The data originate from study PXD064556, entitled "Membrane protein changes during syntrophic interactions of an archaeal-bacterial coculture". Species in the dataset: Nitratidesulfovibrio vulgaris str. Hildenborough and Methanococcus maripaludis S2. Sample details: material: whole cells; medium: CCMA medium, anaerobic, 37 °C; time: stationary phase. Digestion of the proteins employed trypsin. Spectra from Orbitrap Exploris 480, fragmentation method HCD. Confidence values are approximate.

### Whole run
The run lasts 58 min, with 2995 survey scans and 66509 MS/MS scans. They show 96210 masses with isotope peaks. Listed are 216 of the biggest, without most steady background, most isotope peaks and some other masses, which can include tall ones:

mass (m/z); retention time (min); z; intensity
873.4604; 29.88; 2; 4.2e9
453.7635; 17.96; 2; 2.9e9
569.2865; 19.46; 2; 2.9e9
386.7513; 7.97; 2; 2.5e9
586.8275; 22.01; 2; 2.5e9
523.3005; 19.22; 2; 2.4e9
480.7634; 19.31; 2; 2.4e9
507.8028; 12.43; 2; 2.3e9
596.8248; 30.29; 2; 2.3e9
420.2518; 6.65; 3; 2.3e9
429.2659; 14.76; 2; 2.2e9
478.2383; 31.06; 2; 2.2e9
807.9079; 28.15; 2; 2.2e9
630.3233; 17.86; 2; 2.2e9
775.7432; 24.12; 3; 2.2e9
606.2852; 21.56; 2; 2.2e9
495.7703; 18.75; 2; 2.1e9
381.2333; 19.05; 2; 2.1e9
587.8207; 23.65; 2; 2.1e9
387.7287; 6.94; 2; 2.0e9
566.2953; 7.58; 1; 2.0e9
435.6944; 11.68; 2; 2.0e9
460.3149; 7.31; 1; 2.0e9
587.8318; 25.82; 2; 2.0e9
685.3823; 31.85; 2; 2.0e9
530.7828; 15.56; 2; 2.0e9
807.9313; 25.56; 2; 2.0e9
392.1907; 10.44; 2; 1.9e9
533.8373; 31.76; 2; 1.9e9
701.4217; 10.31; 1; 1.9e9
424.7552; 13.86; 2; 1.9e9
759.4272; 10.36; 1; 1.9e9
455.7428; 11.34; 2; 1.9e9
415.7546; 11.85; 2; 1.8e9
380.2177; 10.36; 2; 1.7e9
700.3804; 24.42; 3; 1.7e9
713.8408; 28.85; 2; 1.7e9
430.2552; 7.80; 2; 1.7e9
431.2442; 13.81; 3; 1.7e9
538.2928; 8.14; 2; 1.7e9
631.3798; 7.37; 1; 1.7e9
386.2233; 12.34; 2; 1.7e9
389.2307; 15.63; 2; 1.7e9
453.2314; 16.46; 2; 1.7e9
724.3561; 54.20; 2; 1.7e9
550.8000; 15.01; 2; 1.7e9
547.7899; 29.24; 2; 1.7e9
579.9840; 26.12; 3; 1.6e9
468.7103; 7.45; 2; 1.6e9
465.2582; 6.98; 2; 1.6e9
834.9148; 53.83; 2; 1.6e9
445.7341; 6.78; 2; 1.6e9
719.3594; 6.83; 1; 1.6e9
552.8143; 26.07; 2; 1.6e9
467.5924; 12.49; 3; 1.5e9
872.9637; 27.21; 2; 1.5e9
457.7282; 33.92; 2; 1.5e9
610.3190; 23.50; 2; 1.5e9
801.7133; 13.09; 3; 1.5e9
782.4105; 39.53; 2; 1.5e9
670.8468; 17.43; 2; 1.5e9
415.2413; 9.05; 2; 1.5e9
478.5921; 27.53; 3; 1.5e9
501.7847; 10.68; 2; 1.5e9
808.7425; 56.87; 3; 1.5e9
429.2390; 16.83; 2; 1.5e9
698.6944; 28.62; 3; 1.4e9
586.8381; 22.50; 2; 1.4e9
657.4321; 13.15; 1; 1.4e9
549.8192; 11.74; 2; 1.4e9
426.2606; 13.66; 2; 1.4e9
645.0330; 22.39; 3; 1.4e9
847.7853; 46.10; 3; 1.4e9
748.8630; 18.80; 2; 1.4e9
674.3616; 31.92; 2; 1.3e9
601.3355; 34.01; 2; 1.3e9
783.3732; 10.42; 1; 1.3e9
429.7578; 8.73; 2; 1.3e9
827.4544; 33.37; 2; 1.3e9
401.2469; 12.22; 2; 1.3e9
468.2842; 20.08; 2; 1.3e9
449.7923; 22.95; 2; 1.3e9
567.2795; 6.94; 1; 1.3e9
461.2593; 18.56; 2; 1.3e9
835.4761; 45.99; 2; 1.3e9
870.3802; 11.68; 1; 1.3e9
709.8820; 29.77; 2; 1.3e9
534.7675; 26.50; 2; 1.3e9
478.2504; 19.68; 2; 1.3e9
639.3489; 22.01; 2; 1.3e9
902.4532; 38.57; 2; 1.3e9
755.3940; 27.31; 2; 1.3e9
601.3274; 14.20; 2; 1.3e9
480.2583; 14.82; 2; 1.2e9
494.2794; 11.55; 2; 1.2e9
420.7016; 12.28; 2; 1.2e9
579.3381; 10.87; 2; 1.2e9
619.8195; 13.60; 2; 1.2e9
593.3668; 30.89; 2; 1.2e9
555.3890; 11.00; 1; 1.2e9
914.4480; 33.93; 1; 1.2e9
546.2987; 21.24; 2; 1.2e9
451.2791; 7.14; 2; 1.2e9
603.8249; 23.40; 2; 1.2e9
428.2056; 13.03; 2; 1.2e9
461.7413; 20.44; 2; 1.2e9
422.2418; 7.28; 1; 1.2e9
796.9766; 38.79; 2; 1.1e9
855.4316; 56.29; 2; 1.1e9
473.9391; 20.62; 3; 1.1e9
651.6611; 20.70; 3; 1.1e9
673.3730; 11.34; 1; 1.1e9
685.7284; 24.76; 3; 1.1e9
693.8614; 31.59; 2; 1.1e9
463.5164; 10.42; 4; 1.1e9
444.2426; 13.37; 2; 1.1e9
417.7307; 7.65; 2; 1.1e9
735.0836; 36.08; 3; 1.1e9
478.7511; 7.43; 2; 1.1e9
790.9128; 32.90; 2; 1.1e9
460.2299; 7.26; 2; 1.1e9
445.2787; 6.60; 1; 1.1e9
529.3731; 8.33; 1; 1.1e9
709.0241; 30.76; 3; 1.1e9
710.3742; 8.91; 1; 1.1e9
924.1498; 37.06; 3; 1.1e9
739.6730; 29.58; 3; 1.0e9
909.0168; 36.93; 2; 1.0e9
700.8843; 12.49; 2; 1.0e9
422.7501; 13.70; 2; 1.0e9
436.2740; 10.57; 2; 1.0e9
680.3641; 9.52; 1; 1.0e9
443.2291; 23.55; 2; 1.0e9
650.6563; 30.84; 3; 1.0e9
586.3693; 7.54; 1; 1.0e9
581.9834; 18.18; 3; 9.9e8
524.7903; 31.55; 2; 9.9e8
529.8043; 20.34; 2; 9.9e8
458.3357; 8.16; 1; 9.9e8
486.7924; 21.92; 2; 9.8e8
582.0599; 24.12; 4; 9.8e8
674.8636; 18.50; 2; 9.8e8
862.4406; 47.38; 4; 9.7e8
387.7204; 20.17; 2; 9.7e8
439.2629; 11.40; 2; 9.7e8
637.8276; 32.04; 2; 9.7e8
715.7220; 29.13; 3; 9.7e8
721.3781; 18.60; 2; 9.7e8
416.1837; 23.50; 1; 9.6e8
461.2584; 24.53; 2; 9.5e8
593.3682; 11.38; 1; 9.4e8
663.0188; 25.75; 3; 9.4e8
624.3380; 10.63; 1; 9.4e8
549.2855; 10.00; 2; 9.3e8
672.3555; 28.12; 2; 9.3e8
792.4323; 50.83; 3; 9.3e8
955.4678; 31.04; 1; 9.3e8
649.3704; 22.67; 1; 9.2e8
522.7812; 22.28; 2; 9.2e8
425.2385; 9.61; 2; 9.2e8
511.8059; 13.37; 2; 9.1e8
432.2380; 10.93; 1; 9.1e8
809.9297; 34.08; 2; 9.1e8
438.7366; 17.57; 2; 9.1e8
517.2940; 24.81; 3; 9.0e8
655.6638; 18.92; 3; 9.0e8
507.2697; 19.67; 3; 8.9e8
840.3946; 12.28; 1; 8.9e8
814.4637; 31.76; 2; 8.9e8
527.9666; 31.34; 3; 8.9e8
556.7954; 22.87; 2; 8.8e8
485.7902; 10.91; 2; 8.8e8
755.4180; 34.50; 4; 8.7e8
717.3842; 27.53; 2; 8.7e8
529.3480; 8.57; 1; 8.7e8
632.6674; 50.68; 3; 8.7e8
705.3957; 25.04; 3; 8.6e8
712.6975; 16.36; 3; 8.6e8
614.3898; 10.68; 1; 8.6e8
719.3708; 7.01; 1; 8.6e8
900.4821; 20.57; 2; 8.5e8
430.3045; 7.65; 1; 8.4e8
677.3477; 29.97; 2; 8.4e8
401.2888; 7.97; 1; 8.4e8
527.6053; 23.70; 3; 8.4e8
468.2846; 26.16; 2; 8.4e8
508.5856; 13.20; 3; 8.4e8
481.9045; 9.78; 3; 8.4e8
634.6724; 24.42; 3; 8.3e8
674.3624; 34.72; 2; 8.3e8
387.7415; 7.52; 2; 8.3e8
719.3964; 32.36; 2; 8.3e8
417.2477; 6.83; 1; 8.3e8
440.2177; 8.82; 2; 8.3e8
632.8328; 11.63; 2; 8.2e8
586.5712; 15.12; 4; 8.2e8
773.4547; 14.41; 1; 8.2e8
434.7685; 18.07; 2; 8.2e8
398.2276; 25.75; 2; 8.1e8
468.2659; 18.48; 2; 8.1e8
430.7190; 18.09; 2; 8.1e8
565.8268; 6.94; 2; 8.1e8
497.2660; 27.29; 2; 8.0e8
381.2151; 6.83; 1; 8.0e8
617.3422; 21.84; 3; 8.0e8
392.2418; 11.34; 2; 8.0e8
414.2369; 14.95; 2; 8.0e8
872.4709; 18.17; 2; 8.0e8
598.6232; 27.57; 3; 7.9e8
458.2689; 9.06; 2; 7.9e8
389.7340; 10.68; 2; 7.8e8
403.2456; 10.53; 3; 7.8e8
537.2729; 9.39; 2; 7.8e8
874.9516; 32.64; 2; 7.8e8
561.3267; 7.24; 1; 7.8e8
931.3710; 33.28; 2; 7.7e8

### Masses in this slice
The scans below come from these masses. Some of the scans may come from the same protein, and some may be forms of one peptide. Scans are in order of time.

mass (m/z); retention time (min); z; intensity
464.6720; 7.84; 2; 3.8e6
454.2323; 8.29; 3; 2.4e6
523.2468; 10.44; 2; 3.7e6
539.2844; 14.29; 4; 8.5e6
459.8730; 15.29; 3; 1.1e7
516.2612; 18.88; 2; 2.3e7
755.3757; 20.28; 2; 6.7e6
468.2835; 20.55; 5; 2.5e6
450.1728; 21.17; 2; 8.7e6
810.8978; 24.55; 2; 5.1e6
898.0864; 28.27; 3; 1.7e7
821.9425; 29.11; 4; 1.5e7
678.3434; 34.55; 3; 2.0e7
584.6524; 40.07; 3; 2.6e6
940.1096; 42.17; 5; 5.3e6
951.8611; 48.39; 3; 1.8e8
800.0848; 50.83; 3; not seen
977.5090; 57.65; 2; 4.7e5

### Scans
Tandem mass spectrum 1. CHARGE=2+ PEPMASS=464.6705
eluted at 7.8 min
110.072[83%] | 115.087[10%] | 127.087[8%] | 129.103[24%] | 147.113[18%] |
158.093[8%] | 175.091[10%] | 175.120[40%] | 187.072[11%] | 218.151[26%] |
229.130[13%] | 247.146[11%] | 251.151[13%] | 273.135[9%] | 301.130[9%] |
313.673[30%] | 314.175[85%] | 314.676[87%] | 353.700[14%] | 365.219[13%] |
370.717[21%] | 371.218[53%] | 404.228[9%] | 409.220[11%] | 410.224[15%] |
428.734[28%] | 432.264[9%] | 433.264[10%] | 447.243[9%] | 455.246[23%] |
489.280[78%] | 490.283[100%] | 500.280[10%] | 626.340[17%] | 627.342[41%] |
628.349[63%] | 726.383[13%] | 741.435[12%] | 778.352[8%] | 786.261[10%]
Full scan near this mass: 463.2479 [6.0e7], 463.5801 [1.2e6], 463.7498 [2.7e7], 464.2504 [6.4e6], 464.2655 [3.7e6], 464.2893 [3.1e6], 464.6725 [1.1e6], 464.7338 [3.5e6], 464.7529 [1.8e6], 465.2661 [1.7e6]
Proposed peptide: no peptide assigned

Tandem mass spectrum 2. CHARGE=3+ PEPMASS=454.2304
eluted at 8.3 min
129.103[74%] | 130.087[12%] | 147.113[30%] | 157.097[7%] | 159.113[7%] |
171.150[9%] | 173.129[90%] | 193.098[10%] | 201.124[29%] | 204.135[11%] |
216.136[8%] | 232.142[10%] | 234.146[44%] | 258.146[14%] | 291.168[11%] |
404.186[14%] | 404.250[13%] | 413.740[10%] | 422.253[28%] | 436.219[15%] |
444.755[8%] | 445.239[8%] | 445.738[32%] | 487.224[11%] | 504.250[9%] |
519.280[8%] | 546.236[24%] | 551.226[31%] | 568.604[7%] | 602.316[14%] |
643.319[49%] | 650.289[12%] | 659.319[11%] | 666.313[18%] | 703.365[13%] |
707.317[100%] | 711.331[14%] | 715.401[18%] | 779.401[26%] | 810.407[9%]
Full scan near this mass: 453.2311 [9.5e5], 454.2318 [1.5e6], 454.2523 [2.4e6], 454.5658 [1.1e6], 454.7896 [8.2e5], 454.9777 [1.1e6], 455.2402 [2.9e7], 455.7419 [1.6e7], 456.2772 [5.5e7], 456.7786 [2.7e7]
Proposed peptide: VNVTGENENISGK [fairly confident]
From: 3-isopropylmalate dehydratase large subunit (leuC, Q6LX72, Methanococcus maripaludis)
Peaks accounted for: 147.113 y1, 204.135 y2, 291.168 y3, 404.250 y4, 129.103 y1-H2O, 130.087 y1-NH3
Probably co-isolated: TVGVM[Oxidation]GDGR [z=2] - 201.124 b2, 232.142 y2, 258.146 b3, 404.186 y4, 504.250 b5, 551.226 y5, 650.289 y6, 707.317 y7

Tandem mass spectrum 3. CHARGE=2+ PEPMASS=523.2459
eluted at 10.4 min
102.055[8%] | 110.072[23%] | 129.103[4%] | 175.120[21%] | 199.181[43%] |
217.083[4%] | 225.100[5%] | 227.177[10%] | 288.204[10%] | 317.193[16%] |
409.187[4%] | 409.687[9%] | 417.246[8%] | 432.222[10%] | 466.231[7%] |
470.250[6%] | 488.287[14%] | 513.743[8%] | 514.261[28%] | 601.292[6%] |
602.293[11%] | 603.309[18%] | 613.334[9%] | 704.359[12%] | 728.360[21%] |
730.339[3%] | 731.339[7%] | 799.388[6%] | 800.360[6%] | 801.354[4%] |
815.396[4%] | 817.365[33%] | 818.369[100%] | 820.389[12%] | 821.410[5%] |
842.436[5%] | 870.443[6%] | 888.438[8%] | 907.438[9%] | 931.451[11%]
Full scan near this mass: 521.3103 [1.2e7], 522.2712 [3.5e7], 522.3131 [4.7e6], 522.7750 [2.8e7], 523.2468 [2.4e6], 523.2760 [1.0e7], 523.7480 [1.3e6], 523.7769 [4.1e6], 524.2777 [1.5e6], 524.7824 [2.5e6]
Proposed peptide: TEMLHGDSR [fairly confident]
From: protein-glutamate O-methyltransferase (cheR, Q6LYQ8, Methanococcus maripaludis)
Peaks accounted for: 175.120 y1, 815.396 y7, 102.055 imm. E, 110.072 imm. H

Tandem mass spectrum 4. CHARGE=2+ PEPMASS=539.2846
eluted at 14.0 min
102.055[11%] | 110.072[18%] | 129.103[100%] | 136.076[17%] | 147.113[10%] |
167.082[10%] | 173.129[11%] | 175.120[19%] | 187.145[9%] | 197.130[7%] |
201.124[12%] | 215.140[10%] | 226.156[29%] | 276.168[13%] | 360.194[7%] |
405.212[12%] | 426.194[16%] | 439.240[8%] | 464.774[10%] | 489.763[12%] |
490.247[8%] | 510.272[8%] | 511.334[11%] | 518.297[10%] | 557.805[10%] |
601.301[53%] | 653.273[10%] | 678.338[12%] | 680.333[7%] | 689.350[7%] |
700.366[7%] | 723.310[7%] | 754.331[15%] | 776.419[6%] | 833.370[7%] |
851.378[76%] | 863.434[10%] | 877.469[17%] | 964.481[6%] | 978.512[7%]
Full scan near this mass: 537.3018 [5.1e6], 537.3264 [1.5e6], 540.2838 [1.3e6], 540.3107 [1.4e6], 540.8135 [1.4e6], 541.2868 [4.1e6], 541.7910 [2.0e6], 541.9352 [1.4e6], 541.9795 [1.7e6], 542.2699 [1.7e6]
Proposed peptide: ITYVPENGGK [confident]
From: Uncharacterized protein (MMP1029, Q6LYG2, Methanococcus maripaludis)
Peaks accounted for: 147.113 y1, 601.301 y6, 700.366 y7, 863.434 y8, 964.481 y9, 215.140 b2, 129.103 y1-H2O, 197.130 b2-H2O, 360.194 b3-H2O, 187.145 a2, 102.055 imm. E, 136.076 imm. Y

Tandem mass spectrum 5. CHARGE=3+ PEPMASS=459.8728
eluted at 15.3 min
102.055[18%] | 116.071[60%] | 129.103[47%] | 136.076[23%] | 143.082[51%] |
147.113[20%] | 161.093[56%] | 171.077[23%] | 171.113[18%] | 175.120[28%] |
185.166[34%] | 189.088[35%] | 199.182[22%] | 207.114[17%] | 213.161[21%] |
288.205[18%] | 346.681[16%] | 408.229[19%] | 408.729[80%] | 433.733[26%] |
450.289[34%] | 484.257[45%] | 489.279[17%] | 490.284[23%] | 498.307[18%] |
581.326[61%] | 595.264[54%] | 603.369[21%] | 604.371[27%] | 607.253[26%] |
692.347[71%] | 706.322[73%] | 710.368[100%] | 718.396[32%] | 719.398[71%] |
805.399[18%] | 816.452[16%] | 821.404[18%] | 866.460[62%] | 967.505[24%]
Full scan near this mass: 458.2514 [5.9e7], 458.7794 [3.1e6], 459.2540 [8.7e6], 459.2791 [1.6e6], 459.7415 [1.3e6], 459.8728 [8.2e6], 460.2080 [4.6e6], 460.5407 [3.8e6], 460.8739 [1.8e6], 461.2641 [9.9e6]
Proposed peptide: no reliable match

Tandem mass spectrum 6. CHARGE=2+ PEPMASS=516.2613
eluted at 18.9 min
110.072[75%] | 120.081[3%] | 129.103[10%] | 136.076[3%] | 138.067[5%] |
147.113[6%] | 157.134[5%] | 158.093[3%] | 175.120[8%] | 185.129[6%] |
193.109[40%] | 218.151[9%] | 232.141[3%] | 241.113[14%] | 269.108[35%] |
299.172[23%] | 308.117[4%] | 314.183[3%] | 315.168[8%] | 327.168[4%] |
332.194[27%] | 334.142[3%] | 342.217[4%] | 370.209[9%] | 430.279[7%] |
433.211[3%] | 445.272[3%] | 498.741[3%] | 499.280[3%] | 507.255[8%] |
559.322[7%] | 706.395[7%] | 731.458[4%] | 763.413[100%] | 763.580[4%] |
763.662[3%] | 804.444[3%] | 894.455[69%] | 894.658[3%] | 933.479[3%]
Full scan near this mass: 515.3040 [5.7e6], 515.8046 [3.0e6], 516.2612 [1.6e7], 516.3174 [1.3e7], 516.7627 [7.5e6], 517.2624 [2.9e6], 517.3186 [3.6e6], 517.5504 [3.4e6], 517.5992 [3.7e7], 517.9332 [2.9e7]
Proposed peptide: HMGFEVVGR [confident]
From: Acetyltransferase, GNAT family (DVU_0257, Q72FF7, Nitratidesulfovibrio vulgaris)
Peaks accounted for: 175.120 y1, 232.141 y2, 430.279 y4, 559.322 y5, 706.395 y6, 763.413 y7, 894.455 y8, 269.108 b2, 158.093 y1-NH3, 314.183 y3-NH3, 308.117 b3-H2O, 241.113 a2, 507.255 p-H2O^2, 334.142 internal GFE, 433.211 internal GFEV, 110.072 imm. H, 120.081 imm. F

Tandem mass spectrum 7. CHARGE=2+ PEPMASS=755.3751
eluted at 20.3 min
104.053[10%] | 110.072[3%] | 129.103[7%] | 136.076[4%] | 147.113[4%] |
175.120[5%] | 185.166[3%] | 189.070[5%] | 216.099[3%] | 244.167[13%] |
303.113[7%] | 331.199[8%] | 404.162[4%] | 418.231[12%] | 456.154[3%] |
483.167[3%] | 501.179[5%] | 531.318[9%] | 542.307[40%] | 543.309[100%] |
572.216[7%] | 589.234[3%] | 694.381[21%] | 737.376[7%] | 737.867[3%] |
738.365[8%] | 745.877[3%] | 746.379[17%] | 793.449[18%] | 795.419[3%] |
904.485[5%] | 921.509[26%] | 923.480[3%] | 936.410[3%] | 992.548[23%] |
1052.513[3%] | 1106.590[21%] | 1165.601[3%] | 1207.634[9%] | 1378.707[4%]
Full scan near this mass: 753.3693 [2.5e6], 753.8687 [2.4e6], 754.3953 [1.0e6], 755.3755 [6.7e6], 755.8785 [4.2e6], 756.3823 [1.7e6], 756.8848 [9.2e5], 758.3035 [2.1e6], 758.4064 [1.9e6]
Proposed peptide: MGNTNAQVYLSSPK [confident]
From: 3-isopropylmalate dehydratase large subunit (leuC, Q6LX72, Methanococcus maripaludis)
Peaks accounted for: 147.113 y1, 244.167 y2, 331.199 y3, 418.231 y4, 531.318 y5, 694.381 y6, 793.449 y7, 921.509 y8, 992.548 y9, 1106.590 y10, 1207.634 y11, 1378.707 y13, 189.070 b2, 303.113 b3, 404.162 b4, 129.103 y1-H2O, 904.485 y8-NH3, 501.179 b5-NH3, 572.216 b6-NH3, 216.099 internal NT, 104.053 imm. M, 136.076 imm. Y

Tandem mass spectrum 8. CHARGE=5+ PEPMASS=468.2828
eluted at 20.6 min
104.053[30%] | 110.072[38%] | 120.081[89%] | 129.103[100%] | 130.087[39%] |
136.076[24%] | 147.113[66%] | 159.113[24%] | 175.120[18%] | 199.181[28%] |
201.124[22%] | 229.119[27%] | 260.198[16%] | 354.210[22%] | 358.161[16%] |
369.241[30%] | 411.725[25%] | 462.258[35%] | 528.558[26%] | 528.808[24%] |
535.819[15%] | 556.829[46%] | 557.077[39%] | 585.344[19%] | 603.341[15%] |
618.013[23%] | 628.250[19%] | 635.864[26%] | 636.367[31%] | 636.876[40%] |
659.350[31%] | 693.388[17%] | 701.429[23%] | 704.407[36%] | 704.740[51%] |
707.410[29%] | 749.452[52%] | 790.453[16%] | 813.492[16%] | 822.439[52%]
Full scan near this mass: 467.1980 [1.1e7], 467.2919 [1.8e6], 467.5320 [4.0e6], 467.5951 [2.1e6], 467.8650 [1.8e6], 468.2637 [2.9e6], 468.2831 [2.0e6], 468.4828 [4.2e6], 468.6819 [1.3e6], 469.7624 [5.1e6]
Proposed peptide: IIDELKKPQPTISHHLNILK [fairly confident]
From: ArsR family transcriptional regulator (MMP1442, Q6LXB0, Methanococcus maripaludis)
Peaks accounted for: 147.113 y1, 260.198 y2, 369.241 y6^2, 636.876 y11^2, 813.492 y14^2, 585.344 y15^3, 704.407 y18^3, 693.388 b18^3, 129.103 y1-H2O, 130.087 y1-NH3, 199.181 a2, 358.161 internal IDE, 110.072 imm. H, 704.740 y18^3 M+1

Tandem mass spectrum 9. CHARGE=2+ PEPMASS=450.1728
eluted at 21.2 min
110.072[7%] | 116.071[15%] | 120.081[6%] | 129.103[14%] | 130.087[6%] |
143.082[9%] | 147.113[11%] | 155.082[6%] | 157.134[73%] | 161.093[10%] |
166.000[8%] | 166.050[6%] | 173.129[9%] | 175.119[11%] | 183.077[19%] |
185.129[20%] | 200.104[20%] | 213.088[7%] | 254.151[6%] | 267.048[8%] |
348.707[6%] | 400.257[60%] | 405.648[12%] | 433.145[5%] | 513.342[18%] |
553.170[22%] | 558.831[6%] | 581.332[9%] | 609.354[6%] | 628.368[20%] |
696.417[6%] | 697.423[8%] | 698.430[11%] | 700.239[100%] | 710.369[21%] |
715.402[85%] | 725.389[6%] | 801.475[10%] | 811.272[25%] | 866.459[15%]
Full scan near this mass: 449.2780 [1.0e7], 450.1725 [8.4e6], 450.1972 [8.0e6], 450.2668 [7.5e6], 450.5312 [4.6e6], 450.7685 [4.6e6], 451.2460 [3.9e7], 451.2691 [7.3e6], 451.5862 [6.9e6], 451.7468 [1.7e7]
Proposed peptide: unknown

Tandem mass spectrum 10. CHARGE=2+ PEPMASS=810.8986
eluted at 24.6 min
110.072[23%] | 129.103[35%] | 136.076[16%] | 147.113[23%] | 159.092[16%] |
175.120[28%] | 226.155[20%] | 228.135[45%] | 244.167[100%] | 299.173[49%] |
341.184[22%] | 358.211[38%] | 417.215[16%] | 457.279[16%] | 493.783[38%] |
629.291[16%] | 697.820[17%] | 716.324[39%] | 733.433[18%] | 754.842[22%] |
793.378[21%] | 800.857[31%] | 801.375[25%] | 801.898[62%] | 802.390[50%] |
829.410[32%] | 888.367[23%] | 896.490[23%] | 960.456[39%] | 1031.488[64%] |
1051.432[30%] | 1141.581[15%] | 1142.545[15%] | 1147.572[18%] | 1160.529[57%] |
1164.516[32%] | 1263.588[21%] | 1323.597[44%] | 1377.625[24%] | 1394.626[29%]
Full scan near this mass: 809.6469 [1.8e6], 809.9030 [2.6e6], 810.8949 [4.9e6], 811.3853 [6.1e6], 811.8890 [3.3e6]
Proposed peptide: EGTWNHYYIVNPK [confident]
From: ArsR family transcriptional regulator (MMP1442, Q6LXB0, Methanococcus maripaludis)
Peaks accounted for: 147.113 y1, 244.167 y2, 358.211 y3, 457.279 y4, 733.433 y6, 896.490 y7, 888.367 b7, 1051.432 b8, 1164.516 b9, 1263.588 b10, 1377.625 b11, 129.103 y1-H2O, 226.155 y2-H2O, 341.184 y3-NH3, 801.898 p-H2O^2, 802.390 p-NH3^2, 110.072 imm. H, 136.076 imm. Y, 159.092 imm. W
Probably co-isolated: INAYEAMLSHESEK [z=2] - 228.135 b2, 299.173 b3, 629.291 y5, 716.324 y6, 829.410 y7, 960.456 y8, 1031.488 y9, 1160.529 y10, 1323.597 y11, 1394.626 y12

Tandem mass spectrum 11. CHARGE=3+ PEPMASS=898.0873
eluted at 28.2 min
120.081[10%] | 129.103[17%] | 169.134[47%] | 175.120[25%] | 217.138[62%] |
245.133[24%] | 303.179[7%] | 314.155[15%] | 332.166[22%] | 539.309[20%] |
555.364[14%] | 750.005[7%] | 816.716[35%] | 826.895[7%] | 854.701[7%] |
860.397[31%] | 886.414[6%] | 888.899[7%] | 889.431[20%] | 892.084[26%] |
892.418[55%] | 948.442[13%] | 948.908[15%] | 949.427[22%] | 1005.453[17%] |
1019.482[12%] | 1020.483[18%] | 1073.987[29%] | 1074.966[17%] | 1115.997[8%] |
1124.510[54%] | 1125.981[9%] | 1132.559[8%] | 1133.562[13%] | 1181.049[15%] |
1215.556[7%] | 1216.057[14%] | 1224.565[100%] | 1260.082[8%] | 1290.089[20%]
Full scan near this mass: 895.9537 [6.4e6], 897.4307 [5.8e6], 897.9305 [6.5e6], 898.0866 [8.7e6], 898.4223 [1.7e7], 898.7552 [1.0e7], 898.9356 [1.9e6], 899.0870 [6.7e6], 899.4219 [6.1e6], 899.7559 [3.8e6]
Proposed peptide: unidentified

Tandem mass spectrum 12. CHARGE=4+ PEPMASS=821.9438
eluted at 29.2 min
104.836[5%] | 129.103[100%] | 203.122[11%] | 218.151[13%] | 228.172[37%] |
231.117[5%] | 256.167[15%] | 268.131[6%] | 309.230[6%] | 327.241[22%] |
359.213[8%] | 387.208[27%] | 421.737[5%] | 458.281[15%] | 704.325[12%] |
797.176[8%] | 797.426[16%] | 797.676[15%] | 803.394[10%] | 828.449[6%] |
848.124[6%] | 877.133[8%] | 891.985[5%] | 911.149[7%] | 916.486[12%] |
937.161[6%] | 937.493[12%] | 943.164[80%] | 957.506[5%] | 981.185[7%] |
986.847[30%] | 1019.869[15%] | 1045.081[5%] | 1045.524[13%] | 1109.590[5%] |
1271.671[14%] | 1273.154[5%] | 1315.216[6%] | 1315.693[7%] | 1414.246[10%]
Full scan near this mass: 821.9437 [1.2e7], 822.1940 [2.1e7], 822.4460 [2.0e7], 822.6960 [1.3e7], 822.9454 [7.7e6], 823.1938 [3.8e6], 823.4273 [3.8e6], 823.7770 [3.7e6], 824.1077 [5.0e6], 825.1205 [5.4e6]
Proposed peptide: no confident match

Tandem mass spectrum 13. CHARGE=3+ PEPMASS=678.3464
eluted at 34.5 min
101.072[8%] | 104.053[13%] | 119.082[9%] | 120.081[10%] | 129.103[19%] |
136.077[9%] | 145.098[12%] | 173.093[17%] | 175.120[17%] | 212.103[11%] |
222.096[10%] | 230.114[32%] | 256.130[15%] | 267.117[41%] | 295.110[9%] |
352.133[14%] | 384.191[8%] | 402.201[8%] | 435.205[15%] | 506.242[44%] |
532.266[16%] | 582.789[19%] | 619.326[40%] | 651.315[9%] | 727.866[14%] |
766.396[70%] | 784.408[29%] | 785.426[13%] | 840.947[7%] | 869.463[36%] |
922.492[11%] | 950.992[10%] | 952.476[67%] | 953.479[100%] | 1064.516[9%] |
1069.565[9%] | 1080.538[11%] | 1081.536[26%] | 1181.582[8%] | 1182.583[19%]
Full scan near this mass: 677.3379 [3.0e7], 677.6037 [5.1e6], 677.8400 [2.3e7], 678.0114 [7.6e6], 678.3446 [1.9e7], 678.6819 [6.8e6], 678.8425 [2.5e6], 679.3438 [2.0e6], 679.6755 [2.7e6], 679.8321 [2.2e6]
Proposed peptide: no peptide assigned
Several fragments fit a peptide of similar m/z: ATTQWFIAMER [z=2] - 173.093 b2, 175.120 y1, 402.201 b4, 435.205 y3, 506.242 y4, 619.326 y5, 766.396 y6, 952.476 y7, 1181.582 y9

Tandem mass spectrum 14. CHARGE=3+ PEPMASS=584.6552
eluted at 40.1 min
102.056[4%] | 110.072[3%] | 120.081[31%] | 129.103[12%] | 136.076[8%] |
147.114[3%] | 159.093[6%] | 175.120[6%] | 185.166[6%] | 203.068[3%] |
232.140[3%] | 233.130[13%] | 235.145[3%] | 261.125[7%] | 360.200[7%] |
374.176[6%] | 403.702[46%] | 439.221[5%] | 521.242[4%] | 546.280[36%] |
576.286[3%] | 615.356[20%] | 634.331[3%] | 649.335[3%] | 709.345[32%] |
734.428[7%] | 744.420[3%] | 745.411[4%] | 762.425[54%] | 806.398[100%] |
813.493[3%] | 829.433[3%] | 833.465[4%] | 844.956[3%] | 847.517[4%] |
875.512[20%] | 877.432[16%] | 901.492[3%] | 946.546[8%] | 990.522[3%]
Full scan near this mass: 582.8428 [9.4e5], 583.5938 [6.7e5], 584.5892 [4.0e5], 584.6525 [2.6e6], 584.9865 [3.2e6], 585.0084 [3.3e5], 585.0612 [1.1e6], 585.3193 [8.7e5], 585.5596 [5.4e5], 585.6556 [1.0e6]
Proposed peptide: KLEMLFIAPYWQGR [confident]
From: Acetyltransferase, GNAT family (DVU_0257, Q72FF7, Nitratidesulfovibrio vulgaris)
Peaks accounted for: 175.120 y1, 232.140 y2, 360.200 y3, 546.280 y4, 709.345 y5, 806.398 y6, 403.702 y6^2, 877.432 y7, 439.221 y7^2, 990.522 y8, 615.356 b5, 762.425 b6, 875.512 b7, 946.546 b8, 744.420 b6-H2O, 734.428 a6, 847.517 a7, 233.130 internal PY-CO, 261.125 internal PY, 374.176 internal LEM, 521.242 internal EMLF, 102.056 imm. E, 120.081 imm. F, 136.076 imm. Y, 159.093 imm. W

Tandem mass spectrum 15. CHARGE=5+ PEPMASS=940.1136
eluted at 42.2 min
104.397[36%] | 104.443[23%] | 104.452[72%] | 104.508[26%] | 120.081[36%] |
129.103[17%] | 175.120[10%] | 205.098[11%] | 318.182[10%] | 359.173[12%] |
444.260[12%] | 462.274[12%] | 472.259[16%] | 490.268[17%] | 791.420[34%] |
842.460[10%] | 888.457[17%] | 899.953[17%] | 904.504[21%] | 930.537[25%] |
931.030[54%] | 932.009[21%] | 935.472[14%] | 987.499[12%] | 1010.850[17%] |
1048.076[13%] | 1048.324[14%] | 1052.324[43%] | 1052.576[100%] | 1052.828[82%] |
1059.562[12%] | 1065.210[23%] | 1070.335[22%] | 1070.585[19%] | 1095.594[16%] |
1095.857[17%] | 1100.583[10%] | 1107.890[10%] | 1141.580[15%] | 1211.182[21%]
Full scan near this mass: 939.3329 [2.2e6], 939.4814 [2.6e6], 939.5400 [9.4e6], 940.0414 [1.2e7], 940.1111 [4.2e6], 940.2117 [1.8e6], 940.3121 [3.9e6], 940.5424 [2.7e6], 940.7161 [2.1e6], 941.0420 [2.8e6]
Proposed peptide: no reliable match

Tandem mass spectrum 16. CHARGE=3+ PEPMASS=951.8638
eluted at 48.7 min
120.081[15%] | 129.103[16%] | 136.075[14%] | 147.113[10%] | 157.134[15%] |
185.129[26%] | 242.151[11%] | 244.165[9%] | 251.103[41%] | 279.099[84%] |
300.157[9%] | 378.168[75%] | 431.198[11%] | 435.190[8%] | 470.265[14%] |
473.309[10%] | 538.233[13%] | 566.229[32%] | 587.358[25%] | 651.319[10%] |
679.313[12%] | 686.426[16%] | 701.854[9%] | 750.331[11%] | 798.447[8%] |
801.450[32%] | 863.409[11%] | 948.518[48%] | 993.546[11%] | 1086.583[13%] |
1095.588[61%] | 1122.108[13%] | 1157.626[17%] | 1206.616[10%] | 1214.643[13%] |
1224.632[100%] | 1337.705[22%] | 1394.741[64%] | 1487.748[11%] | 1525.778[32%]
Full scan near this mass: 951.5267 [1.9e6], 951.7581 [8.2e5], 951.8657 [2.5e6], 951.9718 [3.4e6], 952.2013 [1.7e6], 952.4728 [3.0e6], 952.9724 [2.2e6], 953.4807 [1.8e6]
Proposed peptide: no peptide assigned
Several fragments fit a peptide of similar m/z: DYVMGIEFFDVNGGLVK [z=2] - 147.113 y1, 279.099 b2, 378.168 b3, 473.309 y5, 566.229 b5, 679.313 b6, 801.450 y8, 948.518 y9, 1095.588 y10, 1224.632 y11, 1337.705 y12, 1525.778 y14

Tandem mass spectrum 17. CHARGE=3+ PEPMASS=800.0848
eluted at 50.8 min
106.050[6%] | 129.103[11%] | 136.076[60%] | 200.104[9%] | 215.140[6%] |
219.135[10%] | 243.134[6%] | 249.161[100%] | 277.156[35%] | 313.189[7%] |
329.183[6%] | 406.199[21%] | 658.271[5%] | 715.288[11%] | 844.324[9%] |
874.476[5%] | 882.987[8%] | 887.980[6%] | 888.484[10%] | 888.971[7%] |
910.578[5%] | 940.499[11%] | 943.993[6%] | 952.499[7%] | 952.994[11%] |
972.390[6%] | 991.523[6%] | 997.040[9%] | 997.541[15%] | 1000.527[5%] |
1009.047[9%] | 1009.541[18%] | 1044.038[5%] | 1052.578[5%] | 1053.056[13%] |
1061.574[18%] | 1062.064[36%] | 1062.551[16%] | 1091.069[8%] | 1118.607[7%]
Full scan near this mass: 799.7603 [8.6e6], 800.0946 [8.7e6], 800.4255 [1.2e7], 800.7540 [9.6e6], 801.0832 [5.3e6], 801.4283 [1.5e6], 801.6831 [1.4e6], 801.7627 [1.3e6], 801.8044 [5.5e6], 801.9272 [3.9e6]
Proposed peptide: no reliable match

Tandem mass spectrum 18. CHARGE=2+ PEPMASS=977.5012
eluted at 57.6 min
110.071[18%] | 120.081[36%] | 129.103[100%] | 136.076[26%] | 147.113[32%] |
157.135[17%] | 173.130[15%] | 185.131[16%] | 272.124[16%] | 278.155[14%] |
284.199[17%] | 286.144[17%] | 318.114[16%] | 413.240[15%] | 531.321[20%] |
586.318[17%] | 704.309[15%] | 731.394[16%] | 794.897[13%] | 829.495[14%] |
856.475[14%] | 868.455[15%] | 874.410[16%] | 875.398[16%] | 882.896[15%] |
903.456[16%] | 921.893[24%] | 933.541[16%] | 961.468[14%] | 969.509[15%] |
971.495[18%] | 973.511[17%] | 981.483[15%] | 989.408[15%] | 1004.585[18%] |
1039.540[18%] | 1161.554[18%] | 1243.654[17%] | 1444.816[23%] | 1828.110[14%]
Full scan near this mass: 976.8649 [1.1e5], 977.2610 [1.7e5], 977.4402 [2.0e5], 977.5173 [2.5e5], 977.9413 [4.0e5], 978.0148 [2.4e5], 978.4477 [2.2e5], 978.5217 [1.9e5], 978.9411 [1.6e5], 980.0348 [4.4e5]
Proposed peptide: unknown

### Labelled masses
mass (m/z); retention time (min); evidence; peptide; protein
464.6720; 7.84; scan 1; not assigned; -
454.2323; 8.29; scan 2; VNVTGENENISGK; leuC
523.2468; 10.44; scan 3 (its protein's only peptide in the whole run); TEMLHGDSR; cheR (rests on one peptide)
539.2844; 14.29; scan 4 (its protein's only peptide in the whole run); ITYVPENGGK; Uncharacterized protein (Q6LYG2) (rests on one peptide)
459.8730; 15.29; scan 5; not assigned; -
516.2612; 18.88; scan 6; HMGFEVVGR; Acetyltransferase, GNAT family (Q72FF7)
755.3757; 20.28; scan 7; MGNTNAQVYLSSPK; leuC
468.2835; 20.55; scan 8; IIDELKKPQPTISHHLNILK; ArsR family transcriptional regulator (Q6LXB0)
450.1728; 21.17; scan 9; not assigned; -
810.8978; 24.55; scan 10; EGTWNHYYIVNPK; ArsR family transcriptional regulator (Q6LXB0)
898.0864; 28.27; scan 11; not assigned; -
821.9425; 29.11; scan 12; not assigned; -
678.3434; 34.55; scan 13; not assigned; -
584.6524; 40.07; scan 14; KLEMLFIAPYWQGR; Acetyltransferase, GNAT family (Q72FF7)
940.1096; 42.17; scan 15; not assigned; -
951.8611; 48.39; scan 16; not assigned; -
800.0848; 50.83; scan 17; not assigned; -
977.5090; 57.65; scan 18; not assigned; -

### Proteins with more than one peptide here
- Scans 2 and 7: 2 peptides of 3-isopropylmalate dehydratase large subunit (leuC, Q6LX72, Methanococcus maripaludis). These scans cover residues 158-170 and 391-404 of its 418 residues.
- Scans 6 and 14: 2 peptides of Acetyltransferase, GNAT family (DVU_0257, Q72FF7, Nitratidesulfovibrio vulgaris). These scans cover residues 75-88 and 122-130 of its 154 residues.
- Scans 8 and 10: 2 peptides of ArsR family transcriptional regulator (MMP1442, Q6LXB0, Methanococcus maripaludis). These scans cover residues 41-60 and 70-82 of its 95 residues.